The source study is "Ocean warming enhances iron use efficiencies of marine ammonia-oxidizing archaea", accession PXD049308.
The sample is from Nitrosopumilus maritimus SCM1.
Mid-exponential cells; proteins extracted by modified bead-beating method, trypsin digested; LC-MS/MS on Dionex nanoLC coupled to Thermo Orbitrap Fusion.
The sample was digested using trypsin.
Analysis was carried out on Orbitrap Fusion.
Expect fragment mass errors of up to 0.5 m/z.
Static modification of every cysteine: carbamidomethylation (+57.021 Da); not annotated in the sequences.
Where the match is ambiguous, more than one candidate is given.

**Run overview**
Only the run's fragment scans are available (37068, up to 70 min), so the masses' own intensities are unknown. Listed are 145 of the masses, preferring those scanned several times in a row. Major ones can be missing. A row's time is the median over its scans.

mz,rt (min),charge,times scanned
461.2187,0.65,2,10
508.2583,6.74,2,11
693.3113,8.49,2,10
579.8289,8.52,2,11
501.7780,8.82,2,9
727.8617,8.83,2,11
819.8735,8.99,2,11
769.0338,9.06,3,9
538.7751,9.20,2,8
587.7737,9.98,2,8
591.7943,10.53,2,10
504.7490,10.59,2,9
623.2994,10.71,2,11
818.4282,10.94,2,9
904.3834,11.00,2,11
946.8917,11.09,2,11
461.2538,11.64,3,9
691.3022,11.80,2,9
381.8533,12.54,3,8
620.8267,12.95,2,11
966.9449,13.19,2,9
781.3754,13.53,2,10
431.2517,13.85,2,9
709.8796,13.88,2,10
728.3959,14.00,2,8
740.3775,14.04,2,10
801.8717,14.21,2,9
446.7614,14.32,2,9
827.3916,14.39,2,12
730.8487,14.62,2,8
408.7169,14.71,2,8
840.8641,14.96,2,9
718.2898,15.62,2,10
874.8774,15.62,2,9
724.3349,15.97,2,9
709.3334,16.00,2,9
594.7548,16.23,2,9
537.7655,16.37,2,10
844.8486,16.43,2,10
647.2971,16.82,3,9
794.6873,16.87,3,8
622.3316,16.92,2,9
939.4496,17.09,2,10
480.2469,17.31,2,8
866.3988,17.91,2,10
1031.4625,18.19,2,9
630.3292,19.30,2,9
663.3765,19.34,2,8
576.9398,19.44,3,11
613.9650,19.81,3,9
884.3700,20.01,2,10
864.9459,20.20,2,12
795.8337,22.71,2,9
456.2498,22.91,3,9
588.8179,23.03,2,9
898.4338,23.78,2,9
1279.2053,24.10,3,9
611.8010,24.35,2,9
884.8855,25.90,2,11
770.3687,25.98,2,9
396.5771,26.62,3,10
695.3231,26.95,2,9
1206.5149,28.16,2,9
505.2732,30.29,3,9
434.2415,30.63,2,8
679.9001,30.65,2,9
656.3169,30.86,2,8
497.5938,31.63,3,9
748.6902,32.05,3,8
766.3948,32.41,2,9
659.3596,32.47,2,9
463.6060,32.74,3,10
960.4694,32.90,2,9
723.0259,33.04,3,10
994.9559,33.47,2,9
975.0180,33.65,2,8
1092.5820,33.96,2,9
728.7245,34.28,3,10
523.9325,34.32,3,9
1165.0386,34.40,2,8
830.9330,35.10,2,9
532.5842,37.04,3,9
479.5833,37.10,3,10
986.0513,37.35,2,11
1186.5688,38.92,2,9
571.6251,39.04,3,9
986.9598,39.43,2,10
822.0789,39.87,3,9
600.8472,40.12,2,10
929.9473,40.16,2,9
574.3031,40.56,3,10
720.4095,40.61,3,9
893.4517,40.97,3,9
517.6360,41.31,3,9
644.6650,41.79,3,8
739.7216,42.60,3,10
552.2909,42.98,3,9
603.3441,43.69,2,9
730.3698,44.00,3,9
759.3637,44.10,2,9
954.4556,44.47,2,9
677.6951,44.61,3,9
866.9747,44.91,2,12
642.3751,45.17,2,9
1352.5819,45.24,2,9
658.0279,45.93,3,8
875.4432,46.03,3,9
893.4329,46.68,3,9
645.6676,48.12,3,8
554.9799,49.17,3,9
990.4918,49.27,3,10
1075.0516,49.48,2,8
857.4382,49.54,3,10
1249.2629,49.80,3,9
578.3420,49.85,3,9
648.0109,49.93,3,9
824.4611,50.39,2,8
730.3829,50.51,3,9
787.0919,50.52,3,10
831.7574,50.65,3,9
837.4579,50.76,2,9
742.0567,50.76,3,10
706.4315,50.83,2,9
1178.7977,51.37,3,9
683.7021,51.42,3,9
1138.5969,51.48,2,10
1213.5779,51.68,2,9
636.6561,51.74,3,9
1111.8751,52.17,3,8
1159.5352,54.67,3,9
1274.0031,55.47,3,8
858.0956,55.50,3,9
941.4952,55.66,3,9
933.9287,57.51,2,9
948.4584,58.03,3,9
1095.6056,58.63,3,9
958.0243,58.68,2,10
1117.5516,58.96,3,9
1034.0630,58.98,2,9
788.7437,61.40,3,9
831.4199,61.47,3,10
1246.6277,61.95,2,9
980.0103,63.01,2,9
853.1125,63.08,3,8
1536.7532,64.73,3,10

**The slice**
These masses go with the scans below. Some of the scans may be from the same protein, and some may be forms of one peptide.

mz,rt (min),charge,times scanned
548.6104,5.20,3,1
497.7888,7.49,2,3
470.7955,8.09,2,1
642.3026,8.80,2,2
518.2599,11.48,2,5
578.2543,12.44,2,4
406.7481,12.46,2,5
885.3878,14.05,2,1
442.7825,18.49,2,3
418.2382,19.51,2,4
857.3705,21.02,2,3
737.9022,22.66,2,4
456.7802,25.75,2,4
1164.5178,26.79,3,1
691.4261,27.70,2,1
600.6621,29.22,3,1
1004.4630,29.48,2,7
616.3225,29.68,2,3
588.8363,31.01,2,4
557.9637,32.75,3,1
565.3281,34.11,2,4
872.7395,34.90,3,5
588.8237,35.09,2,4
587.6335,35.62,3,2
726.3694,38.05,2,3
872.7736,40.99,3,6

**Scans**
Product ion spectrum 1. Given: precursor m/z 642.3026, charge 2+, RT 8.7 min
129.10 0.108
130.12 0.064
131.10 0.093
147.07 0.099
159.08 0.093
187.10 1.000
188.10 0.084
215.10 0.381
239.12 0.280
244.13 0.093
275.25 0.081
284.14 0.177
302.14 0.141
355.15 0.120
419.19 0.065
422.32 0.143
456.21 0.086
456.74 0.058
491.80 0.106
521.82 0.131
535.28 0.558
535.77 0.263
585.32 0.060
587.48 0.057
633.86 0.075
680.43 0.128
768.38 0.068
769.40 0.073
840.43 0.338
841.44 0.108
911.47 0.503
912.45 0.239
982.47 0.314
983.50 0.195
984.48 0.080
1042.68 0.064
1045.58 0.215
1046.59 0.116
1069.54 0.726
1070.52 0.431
Annotated peaks: a2 (187.10) | y9 (1069.54) | y9²⁺ (535.28) | y7 (911.47) | y9 isotope (1070.52) | b2 (215.10) | y6 (840.43) | y8 (982.47) | y7 isotope (912.45) | y8 isotope (983.50) | b3-H2O (284.14) | y3 (422.32) | b3 (302.14) | y5 (680.43) | b4-H2O (355.15) | y1-H2O (129.10) | y6 isotope (841.44) | y8²⁺ (491.80) | y1 (147.07) | y7²⁺ (456.21) | y2 (275.25)
Best candidate: DVSAACEEFKK
Chance of being right: 99%

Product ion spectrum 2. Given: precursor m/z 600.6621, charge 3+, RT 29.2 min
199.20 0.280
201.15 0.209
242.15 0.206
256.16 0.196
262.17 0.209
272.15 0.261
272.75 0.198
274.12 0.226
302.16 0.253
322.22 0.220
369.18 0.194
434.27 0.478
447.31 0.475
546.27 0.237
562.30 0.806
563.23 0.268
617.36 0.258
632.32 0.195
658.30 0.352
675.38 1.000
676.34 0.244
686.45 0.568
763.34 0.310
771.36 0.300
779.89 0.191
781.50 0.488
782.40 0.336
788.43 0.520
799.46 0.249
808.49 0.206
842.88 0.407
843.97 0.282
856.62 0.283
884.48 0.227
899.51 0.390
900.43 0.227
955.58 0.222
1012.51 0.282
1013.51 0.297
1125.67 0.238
Annotated peaks: y6 (675.38) | y5 (562.30) | y7 (788.43) | y4 (434.27) | b8 (899.51) | b9 (1012.51) | y6 isotope (676.34) | b10 (1125.67) | b8 isotope (900.43) | y8-NH3 (884.48) | b3-NH3 (322.22) | y2 (262.17) | b2 (242.15) | y14²⁺ (779.89)
Best candidate: KIPGVDECIIIQTASR
Chance of being right: 90%

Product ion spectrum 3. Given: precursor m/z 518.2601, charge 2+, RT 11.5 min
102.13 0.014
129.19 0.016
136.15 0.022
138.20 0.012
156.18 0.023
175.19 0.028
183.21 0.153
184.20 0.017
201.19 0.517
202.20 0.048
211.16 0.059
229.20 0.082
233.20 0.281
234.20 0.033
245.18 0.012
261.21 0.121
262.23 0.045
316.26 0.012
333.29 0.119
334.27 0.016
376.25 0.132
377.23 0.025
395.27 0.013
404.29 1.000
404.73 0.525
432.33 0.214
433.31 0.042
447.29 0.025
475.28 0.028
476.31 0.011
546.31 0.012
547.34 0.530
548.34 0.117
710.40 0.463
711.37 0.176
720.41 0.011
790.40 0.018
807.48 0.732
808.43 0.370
Annotated peaks: y7²⁺ (404.29) | y7 (807.48) | y5 (547.34) | a2 (201.19) | y6 (710.40) | y7 isotope (808.43) | y4 (432.33) | y6 isotope (711.37) | y3 (333.29) | y5 isotope (548.34) | b2 (229.20) | b2-H2O (211.16) | y2 (262.23) | y4 isotope (433.31) | y1 (175.19) | immonium Y (136.15) | a1 (102.13)
Best candidate: EVPYDVASR
Chance of being right: 99%

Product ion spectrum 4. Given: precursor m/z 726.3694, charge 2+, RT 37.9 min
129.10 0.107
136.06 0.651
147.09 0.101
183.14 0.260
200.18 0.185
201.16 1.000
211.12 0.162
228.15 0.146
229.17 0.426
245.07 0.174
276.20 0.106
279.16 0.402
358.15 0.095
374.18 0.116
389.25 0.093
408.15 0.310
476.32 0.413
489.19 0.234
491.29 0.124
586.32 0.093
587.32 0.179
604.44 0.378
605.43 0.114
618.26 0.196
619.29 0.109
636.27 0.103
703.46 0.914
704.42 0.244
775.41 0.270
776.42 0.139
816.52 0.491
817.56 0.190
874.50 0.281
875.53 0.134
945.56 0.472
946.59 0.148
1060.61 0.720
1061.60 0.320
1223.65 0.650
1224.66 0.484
Annotated peaks: a2 (201.16) | y6 (703.46) | y9 (1060.61) | immonium Y (136.06) | y10 (1223.65) | y7 (816.52) | y10 isotope (1224.66) | y8 (945.56) | b2 (229.17) | y4 (476.32) | y5 (604.44) | y9 isotope (1061.60) | y6 isotope (704.42) | b4-H2O (489.19) | b5-H2O (618.26) | y7 isotope (817.56) | y5-NH3 (587.32) | b2-H2O (211.12) | y8 isotope (946.59) | b3-H2O (374.18) | y5 isotope (605.43) | y1-H2O (129.10) | y2 (276.20) | b5 (636.27) | y1 (147.09) | y5-H2O (586.32) | y3 (389.25)
Best candidate: EVYDEIVQSLEK
Chance of being right: 99%

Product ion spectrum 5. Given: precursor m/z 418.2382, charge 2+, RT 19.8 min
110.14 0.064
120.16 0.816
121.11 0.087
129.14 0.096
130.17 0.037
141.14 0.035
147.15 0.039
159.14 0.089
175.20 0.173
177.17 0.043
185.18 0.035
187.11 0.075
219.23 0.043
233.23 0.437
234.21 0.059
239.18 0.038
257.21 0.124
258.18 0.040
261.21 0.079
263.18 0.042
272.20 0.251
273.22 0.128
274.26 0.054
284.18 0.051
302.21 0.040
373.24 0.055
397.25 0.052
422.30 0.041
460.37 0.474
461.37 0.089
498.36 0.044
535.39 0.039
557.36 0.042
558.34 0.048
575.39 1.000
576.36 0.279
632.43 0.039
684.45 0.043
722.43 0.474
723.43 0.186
Annotated peaks: y5 (575.39) | immonium F (120.16) | y4 (460.37) | y6 (722.43) | a2 (233.23) | y5 isotope (576.36) | y6 isotope (723.43) | y1 (175.20) | y2-NH3 (257.21) | y4 isotope (461.37) | b2 (261.21) | y3 (373.24) | y2 (274.26) | y5-NH3 (558.34) | y5-H2O (557.36)
Best candidate: LFDSVVR
Chance of being right: 99%

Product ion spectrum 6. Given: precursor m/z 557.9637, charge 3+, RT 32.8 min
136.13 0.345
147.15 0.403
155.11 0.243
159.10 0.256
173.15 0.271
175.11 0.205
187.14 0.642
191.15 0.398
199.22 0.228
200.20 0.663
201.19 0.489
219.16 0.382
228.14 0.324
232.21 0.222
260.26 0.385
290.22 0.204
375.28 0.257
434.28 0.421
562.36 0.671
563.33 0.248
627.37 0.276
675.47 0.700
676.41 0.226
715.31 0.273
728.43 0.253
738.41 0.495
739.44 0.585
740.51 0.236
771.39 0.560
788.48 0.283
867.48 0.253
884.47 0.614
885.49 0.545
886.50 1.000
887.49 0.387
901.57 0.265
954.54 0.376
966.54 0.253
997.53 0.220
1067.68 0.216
Compared with scan 2, the neutral mass is about 128.10 Da lighter. Recurring here: that scan's y4, y5, y6 and y7. Shifted by that mass: scan 2's b8 to 771.39 (b7 here), b9 to 884.47 (b8 here), b10 to 997.53 (b9 here).
Annotated peaks: y6 (675.47) | y5 (562.36) | b8 (884.47) | b7 (771.39) | y4 (434.28) | y7 (788.48) | y8 (901.57) | y5 isotope (563.33) | y6 isotope (676.41) | b9 (997.53) | y1 (175.11)
Best candidate: IPGVDECIIIQTASR
Chance of being right: 90%

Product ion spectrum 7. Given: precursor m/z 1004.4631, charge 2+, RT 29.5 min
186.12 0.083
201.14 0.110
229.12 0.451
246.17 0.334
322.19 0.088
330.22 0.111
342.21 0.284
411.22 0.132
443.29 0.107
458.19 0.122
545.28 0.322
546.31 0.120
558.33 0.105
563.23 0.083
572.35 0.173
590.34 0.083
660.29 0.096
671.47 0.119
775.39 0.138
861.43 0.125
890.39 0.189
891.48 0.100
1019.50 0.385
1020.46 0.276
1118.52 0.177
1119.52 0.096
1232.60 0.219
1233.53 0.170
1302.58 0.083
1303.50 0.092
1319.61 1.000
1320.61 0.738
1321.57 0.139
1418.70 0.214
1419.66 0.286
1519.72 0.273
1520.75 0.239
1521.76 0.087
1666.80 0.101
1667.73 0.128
Annotated peaks: y12 (1319.61) | y12 isotope (1320.61) | b2 (229.12) | y9 (1019.50) | y2 (246.17) | y5 (545.28) | b3 (342.21) | y9 isotope (1020.46) | y14 (1519.72) | y14 isotope (1520.75) | y11 (1232.60) | y13 (1418.70) | y8 or b8 (890.39) | y10 or b10 (1118.52) | b5-H2O (572.35) | y7 (775.39) | y15 isotope (1667.73) | y4 (458.19) | y5 isotope (546.31) | b6-H2O (671.47) | a2 (201.14) | y15 (1666.80) | y6 (660.29) | b5 (590.34) | y12-NH3 (1302.58)
Best candidate: VEIFTVSNVEDDDSPDAR
Chance of being right: 99%

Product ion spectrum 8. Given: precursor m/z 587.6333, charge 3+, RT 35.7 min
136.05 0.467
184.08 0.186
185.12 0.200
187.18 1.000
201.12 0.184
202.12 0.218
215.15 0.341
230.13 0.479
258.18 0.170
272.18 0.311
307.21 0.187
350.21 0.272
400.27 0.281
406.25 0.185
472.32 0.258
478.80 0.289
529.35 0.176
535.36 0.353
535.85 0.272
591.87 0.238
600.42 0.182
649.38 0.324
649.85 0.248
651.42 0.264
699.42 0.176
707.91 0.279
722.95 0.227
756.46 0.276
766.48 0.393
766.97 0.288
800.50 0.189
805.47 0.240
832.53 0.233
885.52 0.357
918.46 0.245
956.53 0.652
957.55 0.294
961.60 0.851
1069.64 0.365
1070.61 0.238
Annotated peaks: y8 (956.53) | b2 (230.13) | y13²⁺ (766.48) | y9 (1069.64) | y7 (885.52) | y9²⁺ (535.36) | y11²⁺ (649.38) | y2 (272.18) | y8 isotope (957.55) | y8²⁺ (478.80) | y3 (400.27) | y6 (756.46) | b7 (805.47) | y10²⁺ (591.87) | y9 isotope (1070.61) | y12²⁺ (722.95) | a2 (202.12) | y3²⁺ (201.12) | y4 (529.35)
Best candidate: NDSFDILAENLEKPR
Chance of being right: 99%

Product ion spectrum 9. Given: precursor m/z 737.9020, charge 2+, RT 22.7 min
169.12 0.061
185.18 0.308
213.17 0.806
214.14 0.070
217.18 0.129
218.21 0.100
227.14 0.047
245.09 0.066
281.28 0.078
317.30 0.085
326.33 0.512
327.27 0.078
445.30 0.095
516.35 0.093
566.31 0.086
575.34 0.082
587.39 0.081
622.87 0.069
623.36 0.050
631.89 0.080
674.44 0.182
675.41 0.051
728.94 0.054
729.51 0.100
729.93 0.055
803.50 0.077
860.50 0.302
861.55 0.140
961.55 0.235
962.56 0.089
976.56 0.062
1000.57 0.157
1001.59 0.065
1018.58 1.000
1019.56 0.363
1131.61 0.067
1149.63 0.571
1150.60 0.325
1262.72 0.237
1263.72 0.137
Annotated peaks: y11 (1018.58) | b2 (213.17) | y12 (1149.63) | b3 (326.33) | y11 isotope (1019.56) | y12 isotope (1150.60) | a2 (185.18) | y9 (860.50) | y13 (1262.72) | y10 (961.55) | y7 (674.44) | y11-H2O (1000.57) | y9 isotope (861.55) | y13 isotope (1263.72) | y2 (218.21) | y4 (445.30) | y5 (516.35) | y10 isotope (962.56) | y12-H2O²⁺ (566.31) | y3 (317.30) | y12²⁺ (575.34) | y6 (587.39) | y13²⁺ (631.89) | y8 (803.50) | y13-H2O²⁺ (622.87) | y12-H2O (1131.61) | parent-H2O²⁺ (728.94) | y7 isotope (675.41)
Best candidate: VLLMGTGESAAQVAK
Chance of being right: 99%

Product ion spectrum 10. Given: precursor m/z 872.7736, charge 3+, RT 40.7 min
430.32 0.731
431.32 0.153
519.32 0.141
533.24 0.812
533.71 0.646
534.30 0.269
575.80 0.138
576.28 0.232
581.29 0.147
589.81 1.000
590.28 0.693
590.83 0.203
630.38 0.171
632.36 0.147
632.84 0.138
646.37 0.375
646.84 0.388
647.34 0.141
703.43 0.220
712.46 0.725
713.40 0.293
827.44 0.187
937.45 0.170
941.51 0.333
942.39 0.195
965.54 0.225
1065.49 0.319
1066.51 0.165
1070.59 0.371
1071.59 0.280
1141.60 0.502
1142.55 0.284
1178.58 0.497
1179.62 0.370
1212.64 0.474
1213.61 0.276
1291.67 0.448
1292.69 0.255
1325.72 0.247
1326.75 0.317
Annotated peaks: b10²⁺ (589.81) | b9²⁺ (533.24) | y4 (430.32) | y7 (712.46) | y11 (1141.60) | b10 (1178.58) | y12 (1212.64) | b11 (1291.67) | b11²⁺ (646.37) | y10 (1070.59) | b10 isotope (1179.62) | y9 (941.51) | b9 (1065.49) | y7 isotope (713.40) | y10 isotope (1071.59) | y12 isotope (1213.61) | b11 isotope (1292.69) | y13 (1325.72) | y9 isotope (942.39) | y8 (827.44) | b8 (937.45) | b9 isotope (1066.51) | y4 isotope (431.32)
Best candidate: PIEEHMAEQLILAAENDPNAPSVK
Chance of being right: 90%

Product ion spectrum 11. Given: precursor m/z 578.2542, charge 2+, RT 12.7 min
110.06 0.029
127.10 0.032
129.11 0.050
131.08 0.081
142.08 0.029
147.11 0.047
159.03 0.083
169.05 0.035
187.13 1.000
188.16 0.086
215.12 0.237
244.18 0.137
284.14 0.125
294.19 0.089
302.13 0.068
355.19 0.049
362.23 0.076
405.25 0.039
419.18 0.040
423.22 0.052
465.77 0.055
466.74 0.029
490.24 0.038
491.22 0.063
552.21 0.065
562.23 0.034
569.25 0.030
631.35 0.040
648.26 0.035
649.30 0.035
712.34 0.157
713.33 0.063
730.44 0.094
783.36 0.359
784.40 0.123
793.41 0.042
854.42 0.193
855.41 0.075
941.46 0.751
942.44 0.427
Relative to scan 1, this peptide measures about 128.10 Da lighter. Recurring here: that scan's b2, b3 and y1. Shifted by that mass: that scan's y3 to 294.19 (y2 here), y5 to 552.21 (y4 here), y6 to 712.34 (y5 here), y7 to 783.36 (y6 here), y8 to 854.42 (y7 here).
Annotated peaks: a2 (187.13) | y8 (941.46) | y8 isotope (942.44) | y6 (783.36) | b2 (215.12) | y7 (854.42) | y5 (712.34) | b3-H2O (284.14) | y6 isotope (784.40) | y2 (294.19) | y7 isotope (855.41) | b3 (302.13) | y4 (552.21) | y5 isotope (713.33) | y3 (423.22) | y1-H2O (129.11) | b4-H2O (355.19) | y1 (147.11) | y3-H2O (405.25) | parent-H2O²⁺ (569.25)
Best candidate: DVSAACEEFK
Chance of being right: 99%

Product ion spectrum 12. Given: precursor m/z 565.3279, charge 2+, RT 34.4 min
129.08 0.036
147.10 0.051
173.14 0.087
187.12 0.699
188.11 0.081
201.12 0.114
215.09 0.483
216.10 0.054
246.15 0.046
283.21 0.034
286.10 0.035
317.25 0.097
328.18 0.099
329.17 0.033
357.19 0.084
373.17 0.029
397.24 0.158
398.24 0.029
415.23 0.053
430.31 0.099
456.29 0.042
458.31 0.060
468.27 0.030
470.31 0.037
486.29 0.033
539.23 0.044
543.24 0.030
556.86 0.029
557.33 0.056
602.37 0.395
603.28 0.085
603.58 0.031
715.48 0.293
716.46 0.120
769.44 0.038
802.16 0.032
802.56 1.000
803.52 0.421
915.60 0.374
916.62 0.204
Annotated peaks: y8 (802.56) | a2 (187.12) | b2 (215.09) | y8 isotope (803.52) | y6 (602.37) | y9 (915.60) | y7 (715.48) | y9 isotope (916.62) | b4-H2O (397.24) | y7 isotope (716.46) | b3 (328.18) | y4 (430.31) | y3 (317.25) | y6 isotope (603.28) | y9²⁺ (458.31) | b4 (415.23) | y1 (147.10) | y2 (246.15) | y1-H2O (129.08)
Best candidate: DVISLGDIAVK
Chance of being right: 99%

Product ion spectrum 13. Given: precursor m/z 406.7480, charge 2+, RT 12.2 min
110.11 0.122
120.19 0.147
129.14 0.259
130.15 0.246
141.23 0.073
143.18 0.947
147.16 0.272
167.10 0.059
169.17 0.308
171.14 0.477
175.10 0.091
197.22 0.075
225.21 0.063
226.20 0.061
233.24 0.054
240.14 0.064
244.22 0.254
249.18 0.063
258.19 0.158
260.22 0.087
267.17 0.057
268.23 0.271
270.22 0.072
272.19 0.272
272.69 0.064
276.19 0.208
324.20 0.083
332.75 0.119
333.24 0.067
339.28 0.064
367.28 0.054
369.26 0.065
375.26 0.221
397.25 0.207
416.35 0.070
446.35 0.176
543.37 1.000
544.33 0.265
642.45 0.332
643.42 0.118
Annotated peaks: y5 (543.37) | a2 (143.18) | b2 (171.14) | y6 (642.45) | y1 (147.16) | y5²⁺ (272.19) | y5 isotope (544.33) | y1-H2O (129.14) | y3 (375.26) | y2 (276.19) | y4 (446.35) | y2-H2O (258.19) | y6 isotope (643.42) | b3 (270.22) | y7-H2O²⁺ (369.26) | a4 (339.28) | b4 (367.28)
Best candidate: GIVPAVEK
Chance of being right: 99%

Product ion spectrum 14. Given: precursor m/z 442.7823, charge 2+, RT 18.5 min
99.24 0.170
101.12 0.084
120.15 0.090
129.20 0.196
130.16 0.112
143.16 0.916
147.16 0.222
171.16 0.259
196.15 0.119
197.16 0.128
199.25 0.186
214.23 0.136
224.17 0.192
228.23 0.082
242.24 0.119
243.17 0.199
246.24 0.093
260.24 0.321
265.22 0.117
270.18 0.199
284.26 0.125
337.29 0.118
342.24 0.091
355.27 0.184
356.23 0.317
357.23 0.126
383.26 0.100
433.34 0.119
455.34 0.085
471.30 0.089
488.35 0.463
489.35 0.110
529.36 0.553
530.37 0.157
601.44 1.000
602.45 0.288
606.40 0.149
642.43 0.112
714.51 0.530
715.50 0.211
Annotated peaks: y5 (601.44) | a2 (143.16) | y6 (714.51) | y4 (488.35) | y3-H2O (356.23) | y5 isotope (602.45) | b2 (171.16) | y1 (147.16) | y6 isotope (715.50) | y1-H2O (129.20) | b3 (284.26) | y4 isotope (489.35) | y2 (246.24) | y4-NH3 (471.30) | y2-H2O (228.23)
Best candidate: GLILNQVK
Chance of being right: 99%

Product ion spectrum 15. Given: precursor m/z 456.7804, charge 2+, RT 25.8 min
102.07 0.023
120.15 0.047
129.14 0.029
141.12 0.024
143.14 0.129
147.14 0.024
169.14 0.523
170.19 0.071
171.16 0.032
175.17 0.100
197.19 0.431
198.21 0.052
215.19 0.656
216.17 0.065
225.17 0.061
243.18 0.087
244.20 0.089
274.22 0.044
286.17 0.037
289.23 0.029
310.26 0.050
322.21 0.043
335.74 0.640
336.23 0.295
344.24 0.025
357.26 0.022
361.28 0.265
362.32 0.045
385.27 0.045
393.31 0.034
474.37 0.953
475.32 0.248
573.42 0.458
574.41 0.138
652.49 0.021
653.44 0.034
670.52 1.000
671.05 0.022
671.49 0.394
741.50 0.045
Annotated peaks: y6 (670.52) | y4 (474.37) | a2 (215.19) | y6²⁺ (335.74) | y5 (573.42) | y3 (361.28) | y4 isotope (475.32) | y5 isotope (574.41) | y1 (175.17) | b2 (243.18) | b2-H2O (225.17) | y3 isotope (362.32) | y2 (274.22) | b3-H2O (322.21) | y6-NH3 (653.44) | y3-NH3 (344.24) | a1 (102.07) | y6-H2O (652.49)
Best candidate: ELPVLSVR
Chance of being right: 99%

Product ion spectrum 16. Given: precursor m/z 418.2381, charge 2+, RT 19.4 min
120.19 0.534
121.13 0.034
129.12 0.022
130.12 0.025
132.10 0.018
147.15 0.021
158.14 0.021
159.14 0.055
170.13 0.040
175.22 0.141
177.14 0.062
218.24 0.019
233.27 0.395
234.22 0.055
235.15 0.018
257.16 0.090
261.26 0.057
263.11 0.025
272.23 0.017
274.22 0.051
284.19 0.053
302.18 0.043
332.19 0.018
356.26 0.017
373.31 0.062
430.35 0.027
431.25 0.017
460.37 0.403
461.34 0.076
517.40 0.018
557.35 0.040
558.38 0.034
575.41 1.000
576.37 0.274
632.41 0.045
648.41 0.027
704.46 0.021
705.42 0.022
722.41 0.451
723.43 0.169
Same precursor as scan 5 and at about the same time. Recurring here: that scan's b2, y1, y2, y3, y4, y5 and y6.
Annotated peaks: y5 (575.41) | immonium F (120.19) | y6 (722.41) | y4 (460.37) | a2 (233.27) | y5 isotope (576.37) | y6 isotope (723.43) | y1 (175.22) | y2-NH3 (257.16) | y4 isotope (461.34) | y3 (373.31) | b2 (261.26) | y2 (274.22) | y5-H2O (557.35) | y6-NH3 (705.42) | y6-H2O (704.46) | y1-NH3 (158.14)
Best candidate: LFDSVVR
Chance of being right: 99%

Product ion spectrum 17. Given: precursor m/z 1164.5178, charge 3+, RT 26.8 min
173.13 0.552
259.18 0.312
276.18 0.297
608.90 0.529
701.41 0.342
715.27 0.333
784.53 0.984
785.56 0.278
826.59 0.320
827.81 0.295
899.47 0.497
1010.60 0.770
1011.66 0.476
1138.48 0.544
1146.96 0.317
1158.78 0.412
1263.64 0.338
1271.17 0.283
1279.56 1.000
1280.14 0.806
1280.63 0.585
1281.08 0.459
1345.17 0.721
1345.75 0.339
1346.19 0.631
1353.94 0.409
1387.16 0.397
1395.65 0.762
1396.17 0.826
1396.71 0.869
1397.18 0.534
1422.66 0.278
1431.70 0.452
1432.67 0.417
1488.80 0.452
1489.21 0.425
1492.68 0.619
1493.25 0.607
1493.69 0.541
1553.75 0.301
Annotated peaks: no assignments
Best candidate: none found

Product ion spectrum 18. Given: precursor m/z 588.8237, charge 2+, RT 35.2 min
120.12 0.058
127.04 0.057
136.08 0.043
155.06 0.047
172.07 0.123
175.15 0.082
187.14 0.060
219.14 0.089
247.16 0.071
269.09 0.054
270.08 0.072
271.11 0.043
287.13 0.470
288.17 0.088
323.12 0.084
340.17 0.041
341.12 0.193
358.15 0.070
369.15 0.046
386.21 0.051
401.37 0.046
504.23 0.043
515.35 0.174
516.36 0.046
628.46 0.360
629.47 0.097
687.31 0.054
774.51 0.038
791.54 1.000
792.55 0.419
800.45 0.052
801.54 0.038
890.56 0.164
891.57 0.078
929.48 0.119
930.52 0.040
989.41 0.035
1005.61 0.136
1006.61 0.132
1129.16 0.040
Annotated peaks: y6 (791.54) | b3 (287.13) | y6 isotope (792.55) | y5 (628.46) | y4 (515.35) | y7 (890.56) | y8 (1005.61) | b2 (172.07) | y5 isotope (629.47) | y1 (175.15) | y7 isotope (891.57) | b3-NH3 (270.08) | a4 (358.15) | b3-H2O (269.09) | b4 (386.21) | b2-NH3 (155.06) | b4-NH3 (369.15) | y3 (401.37) | y4 isotope (516.36) | immonium Y (136.08) | y6-NH3 (774.51)
Best candidate: GNDVYLNLLR
Chance of being right: 99%

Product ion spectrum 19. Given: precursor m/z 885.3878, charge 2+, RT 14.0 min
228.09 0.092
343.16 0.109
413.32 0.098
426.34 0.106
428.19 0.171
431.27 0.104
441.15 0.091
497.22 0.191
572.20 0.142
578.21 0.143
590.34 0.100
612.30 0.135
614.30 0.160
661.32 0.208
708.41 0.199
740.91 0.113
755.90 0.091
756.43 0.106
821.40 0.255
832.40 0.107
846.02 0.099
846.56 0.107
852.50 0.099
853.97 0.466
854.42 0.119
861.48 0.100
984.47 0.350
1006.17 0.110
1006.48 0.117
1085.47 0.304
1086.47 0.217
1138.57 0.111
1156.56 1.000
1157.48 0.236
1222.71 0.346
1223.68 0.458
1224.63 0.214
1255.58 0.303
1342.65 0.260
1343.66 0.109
Annotated peaks: y10 (1156.56) | y8 (984.47) | y9 (1085.47) | y11 (1255.58) | y12 (1342.65) | y7 (821.40) | y10 isotope (1157.48) | y9 isotope (1086.47) | y6 (661.32) | b6-H2O (497.22) | b5 (428.19) | b7 (614.30) | y5-H2O (572.20) | y10-H2O (1138.57) | y12 isotope (1343.66) | y5 (590.34) | y14²⁺ (755.90)
Best candidate: DSGPASVATYCAEEQGK
Chance of being right: 99%

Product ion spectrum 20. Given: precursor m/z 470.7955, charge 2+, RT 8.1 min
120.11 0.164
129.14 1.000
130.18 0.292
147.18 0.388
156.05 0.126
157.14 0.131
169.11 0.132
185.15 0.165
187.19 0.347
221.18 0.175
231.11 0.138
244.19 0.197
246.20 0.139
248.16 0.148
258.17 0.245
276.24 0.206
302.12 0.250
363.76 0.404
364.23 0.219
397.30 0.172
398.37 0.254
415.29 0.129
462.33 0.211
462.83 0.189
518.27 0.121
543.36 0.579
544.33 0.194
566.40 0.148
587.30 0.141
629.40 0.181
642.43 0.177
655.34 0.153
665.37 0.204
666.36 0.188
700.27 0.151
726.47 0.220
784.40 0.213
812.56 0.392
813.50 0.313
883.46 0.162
Relative to scan 13, the neutral mass is about 128.10 Da heavier. Shared peaks include that scan's y1, y2, y5 and y6. Shifted by that mass: that scan's b3 to 398.37 (b4 here).
Annotated peaks: y1-H2O (129.14) | y5 (543.36) | y8 (812.56) | y1 (147.18) | b4 (398.37) | y2-H2O (258.17) | y2 (276.24) | b7 (665.37) | y5 isotope (544.33) | y6 (642.43) | b6 (566.40) | b2-NH3 (169.11)
Best candidate: KGIVPAVEK
Chance of being right: 99%

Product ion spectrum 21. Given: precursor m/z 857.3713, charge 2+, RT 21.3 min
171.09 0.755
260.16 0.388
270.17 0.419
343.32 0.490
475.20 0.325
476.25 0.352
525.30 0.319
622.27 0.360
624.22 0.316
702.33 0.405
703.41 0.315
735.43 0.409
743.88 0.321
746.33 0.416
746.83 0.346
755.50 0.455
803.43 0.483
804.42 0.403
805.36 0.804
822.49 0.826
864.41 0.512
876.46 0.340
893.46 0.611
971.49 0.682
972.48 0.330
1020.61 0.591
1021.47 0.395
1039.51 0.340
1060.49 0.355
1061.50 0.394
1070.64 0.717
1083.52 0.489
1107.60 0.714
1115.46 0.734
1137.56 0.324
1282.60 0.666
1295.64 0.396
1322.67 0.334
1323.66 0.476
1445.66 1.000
Annotated peaks: y10 (1107.60) | y9 (1020.61) | y7 (864.41) | y6 (735.43) | y12 (1295.64) | y9 isotope (1021.47) | y2-H2O (260.16) | y5 (622.27) | b5 (476.25)
Best candidate: DSESGMSGVEISEQMK
Chance of being right: 90%

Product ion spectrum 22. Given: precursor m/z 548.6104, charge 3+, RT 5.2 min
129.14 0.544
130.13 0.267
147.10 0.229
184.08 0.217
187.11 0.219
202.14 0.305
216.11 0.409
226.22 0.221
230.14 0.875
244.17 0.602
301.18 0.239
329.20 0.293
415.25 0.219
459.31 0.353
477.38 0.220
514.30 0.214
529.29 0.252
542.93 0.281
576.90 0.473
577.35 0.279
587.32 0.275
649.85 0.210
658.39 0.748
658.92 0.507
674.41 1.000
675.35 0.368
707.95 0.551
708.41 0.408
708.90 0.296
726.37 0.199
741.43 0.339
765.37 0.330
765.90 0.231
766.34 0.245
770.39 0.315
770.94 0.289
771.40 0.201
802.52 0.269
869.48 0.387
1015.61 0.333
Annotated peaks: y6 (674.41) | b2 (230.14) | y11²⁺ (658.39) | y2 (244.17) | y12²⁺ (707.95) | y1-H2O (129.14) | y10²⁺ (576.90) | y6 isotope (675.35) | y4 (459.31) | y9 (1015.61) | y13²⁺ (765.37) | a2 (202.14) | b3 (329.20) | parent-H2O³⁺ (542.93) | y5 (587.32) | y7 (802.52) | b9²⁺ (529.29) | a3 (301.18) | y1 (147.10) | y2-H2O (226.22) | b6-NH3 (726.37)
Best candidate: NDVYHNVQSQSKPK
Chance of being right: 99%

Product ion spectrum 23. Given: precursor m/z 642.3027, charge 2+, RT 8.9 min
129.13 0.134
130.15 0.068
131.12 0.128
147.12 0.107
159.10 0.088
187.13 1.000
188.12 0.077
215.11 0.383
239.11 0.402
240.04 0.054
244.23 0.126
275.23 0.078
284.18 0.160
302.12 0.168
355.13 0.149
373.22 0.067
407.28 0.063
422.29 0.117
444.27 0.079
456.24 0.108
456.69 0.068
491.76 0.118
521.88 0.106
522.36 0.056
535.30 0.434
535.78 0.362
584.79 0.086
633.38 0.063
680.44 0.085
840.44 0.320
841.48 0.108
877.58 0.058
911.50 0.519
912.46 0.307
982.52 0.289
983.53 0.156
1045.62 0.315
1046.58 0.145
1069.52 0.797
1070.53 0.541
Same precursor as scan 1 and at about the same time. The peaks in common include scan 1's y5, y6, y7, y7²⁺, y8, y8²⁺, y9 and y9²⁺.
Annotated peaks: a2 (187.13) | y9 (1069.52) | y9 isotope (1070.53) | y7 (911.50) | y9²⁺ (535.30) | b2 (215.11) | y6 (840.44) | y7 isotope (912.46) | y8 (982.52) | b3 (302.12) | b3-H2O (284.18) | y8 isotope (983.53) | b4-H2O (355.13) | y1-H2O (129.13) | y8²⁺ (491.76) | y3 (422.29) | y7²⁺ (456.24) | y6 isotope (841.48) | y1 (147.12) | y10²⁺ (584.79) | y5 (680.44) | b5 (444.27) | y2 (275.23) | b4 (373.22) | parent-H2O²⁺ (633.38)
Best candidate: DVSAACEEFKK
Chance of being right: 99%

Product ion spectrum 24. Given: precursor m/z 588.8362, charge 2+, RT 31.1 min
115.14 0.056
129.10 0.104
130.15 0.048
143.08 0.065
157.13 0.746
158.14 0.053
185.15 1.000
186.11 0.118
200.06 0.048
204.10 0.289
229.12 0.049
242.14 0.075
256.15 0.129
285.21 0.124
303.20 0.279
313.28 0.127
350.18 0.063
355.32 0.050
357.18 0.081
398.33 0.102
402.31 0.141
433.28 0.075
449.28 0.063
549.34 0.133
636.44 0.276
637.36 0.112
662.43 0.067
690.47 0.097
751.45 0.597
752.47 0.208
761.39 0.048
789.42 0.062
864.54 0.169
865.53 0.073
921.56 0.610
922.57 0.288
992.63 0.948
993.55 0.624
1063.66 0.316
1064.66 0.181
Annotated peaks: b2 (185.15) | y10 (992.63) | a2 (157.13) | y10 isotope (993.55) | y9 (921.56) | y7 (751.45) | y11 (1063.66) | y2 (204.10) | y9 isotope (922.57) | y3 (303.20) | y6 (636.44) | y7 isotope (752.47) | y11 isotope (1064.66) | y8 (864.54) | y4 (402.31) | y5 (549.34) | b3 (256.15) | b4 (313.28) | a4 or y3-H2O (285.21) | y6 isotope (637.36) | y1-H2O (129.10) | a5 (398.33) | y8 isotope (865.53)
Best candidate: LAAGLDSFVVGK
Chance of being right: 99%

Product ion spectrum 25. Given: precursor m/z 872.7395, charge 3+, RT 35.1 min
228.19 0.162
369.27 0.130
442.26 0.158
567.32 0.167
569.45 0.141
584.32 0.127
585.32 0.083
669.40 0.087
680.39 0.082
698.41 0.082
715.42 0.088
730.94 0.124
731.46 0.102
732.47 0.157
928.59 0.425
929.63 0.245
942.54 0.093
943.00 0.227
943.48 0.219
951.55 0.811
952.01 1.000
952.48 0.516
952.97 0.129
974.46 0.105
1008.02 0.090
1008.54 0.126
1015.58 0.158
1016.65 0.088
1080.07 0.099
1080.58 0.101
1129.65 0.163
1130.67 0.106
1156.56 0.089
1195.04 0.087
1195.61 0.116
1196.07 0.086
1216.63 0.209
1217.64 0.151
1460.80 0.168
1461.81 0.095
Annotated peaks: y17²⁺ (951.55) | y8 (928.59) | y8 isotope (929.63) | y11 (1216.63) | y13 (1460.80) | y10 (1129.65) | b2 (228.19) | y9 (1015.58) | y6 (732.47) | y11 isotope (1217.64) | y5 (569.45) | y3 (369.27) | b6-H2O (584.32) | y13²⁺ (730.94) | y10 isotope (1130.67) | y20²⁺ (1080.07) | y13 isotope (1461.81) | y17-H2O²⁺ (942.54) | y18²⁺ (1008.02) | b11 (1156.56) | b7 (715.42) | y9 isotope (1016.65) | y22²⁺ (1195.04) | b7-NH3 (698.41)
Best candidate: INDDGSIPDDNPFSNSPVYSLGHR
Chance of being right: 99%

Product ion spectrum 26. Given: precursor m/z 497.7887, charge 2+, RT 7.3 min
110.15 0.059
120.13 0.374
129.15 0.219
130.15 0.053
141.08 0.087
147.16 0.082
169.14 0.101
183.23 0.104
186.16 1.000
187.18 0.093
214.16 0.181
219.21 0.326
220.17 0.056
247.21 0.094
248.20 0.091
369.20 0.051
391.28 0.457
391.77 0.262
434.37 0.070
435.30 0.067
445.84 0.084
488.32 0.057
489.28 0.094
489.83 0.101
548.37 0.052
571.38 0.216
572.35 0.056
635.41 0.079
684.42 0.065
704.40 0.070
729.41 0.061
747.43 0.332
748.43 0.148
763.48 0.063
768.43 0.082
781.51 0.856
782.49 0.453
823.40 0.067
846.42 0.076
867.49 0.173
Annotated peaks: a2 (186.16) | y7 (781.51) | y7²⁺ (391.28) | y7 isotope (782.49) | y1-H2O (129.15) | y5 (571.38) | b2 (214.16) | y1 (147.16) | y4 (434.37) | y6 (684.42) | y7-H2O (763.48) | immonium H (110.15) | y5 isotope (572.35)
Best candidate: NVPIHSLSK
Chance of being right: 99%

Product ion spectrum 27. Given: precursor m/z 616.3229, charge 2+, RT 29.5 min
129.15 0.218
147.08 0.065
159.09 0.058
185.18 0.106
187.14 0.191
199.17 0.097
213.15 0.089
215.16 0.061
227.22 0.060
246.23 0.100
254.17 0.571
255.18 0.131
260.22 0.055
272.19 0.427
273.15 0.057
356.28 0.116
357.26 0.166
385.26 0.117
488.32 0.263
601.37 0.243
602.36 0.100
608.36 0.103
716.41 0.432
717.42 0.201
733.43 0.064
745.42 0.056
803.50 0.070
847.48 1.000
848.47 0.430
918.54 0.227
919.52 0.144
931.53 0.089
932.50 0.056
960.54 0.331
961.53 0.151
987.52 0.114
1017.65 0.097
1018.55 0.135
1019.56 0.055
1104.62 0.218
Annotated peaks: y7 (847.48) | b3-H2O or y2-H2O (254.17) | y6 (716.41) | y7 isotope (848.47) | y2 or b3 (272.19) | y8 (960.54) | y4 (488.32) | y5 (601.37) | y6 isotope (717.42) | a4 (357.26) | y8 isotope (961.53) | b4 (385.26) | y5 isotope (602.36) | a8 (803.50) | b2 (159.09)
Best candidate: GTLIMDISEPR
Chance of being right: 99%

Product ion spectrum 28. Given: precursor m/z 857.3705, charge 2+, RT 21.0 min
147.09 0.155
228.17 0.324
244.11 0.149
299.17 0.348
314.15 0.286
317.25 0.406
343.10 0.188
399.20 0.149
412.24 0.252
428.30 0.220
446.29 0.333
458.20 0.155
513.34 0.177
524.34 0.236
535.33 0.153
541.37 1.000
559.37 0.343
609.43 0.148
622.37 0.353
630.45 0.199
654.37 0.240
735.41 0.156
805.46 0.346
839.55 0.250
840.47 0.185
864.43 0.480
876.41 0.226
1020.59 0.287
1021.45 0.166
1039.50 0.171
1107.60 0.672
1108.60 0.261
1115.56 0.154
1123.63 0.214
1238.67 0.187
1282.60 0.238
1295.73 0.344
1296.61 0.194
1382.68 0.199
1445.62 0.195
The same precursor as scan 21 and at about the same time. Shared peaks include that scan's y5, y6, y7, y9, y10 and y12.
Annotated peaks: y10 (1107.60) | y7 (864.43) | y5 (622.37) | y12 (1295.73) | y9 (1020.59) | b3-H2O (314.15) | y10 isotope (1108.60) | y13 (1382.68) | y12 isotope (1296.61) | y11 (1238.67) | y9 isotope (1021.45) | y6 (735.41) | b5-H2O (458.20) | y1 (147.09) | y4 (535.33)
Best candidate: DSESGMSGVEISEQMK
Chance of being right: 99%

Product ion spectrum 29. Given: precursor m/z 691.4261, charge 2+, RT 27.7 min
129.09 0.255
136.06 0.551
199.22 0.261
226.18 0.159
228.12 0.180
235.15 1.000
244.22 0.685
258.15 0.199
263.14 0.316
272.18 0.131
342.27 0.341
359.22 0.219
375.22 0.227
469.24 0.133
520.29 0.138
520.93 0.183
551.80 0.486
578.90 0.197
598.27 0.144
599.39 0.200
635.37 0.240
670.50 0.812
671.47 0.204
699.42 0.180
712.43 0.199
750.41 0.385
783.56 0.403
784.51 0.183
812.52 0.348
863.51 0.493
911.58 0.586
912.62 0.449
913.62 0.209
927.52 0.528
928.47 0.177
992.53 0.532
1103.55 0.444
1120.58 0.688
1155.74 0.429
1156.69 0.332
Annotated peaks: y6 (670.50) | y8 (912.62) | y10 (1155.74) | y7 (783.56) | b3 (342.27) | y10 isotope (1156.69) | a2 (199.22) | y8 isotope (913.62) | y6 isotope (671.47) | b5 (599.39) | b6 (712.43) | y7 isotope (784.51) | y9²⁺ (520.93)
Best candidate: IIDKELPVLSVR
Chance of being right: 99%

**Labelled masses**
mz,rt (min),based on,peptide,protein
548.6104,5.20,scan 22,NDVYHNVQSQSKPK,Ferredoxin (A9A3I8)
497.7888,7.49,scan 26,NVPIHSLSK,hemA
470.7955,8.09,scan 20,KGIVPAVEK,hemA
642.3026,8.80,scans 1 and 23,DVSAACEEFKK,hemA
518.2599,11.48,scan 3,EVPYDVASR,hemA
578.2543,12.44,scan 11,DVSAACEEFK,hemA
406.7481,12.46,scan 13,GIVPAVEK,hemA
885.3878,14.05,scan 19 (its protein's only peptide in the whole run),DSGPASVATYCAEEQGK,DSBA oxidoreductase (A9A5N4) (rests on one peptide)
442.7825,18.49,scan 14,GLILNQVK,hemA
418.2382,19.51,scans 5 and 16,LFDSVVR,hemA
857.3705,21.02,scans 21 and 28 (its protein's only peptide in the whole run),DSESGMSGVEISEQMK,Transcriptional regulator (A9A4T9) (rests on one peptide)
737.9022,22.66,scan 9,VLLMGTGESAAQVAK,hemA
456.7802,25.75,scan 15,ELPVLSVR,hemA
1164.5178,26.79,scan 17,unlabelled,-
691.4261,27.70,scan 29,IIDKELPVLSVR,hemA
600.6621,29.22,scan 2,KIPGVDECIIIQTASR,hemA
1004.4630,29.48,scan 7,VEIFTVSNVEDDDSPDAR,hemA
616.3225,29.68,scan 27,GTLIMDISEPR,hemA
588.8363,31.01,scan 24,LAAGLDSFVVGK,hemA
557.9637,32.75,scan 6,IPGVDECIIIQTASR,hemA
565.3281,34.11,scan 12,DVISLGDIAVK,hemA
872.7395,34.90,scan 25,INDDGSIPDDNPFSNSPVYSLGHR,Glucose sorbosone dehydrogenase (A9A5X9)
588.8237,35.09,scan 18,GNDVYLNLLR,hemA
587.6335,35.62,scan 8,NDSFDILAENLEKPR,Glucose sorbosone dehydrogenase (A9A5X9)
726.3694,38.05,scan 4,EVYDEIVQSLEK,hemA
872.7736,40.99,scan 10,PIEEHMAEQLILAAENDPNAPSVK,rps7

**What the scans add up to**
- Scans 1, 2, 3, 4, 5, 6, 7, 9, 11, 12, 13, 14, 15, 16, 18, 20, 23, 24, 26, 27 and 29: 19 peptides of Glutamyl-tRNA reductase (hemA, A9A333). These scans cover residues 17-25, 30-73, 79-86, 112-133, 135-146, 160-166, 180-190, 204-218, 224-232, 290-300 and 332-352 of its 358 residues.
- Scans 8 and 25: 2 peptides of Glucose sorbosone dehydrogenase (Nmar_1561, A9A5X9). These scans cover residues 39-53 and 194-217 of its 363 residues.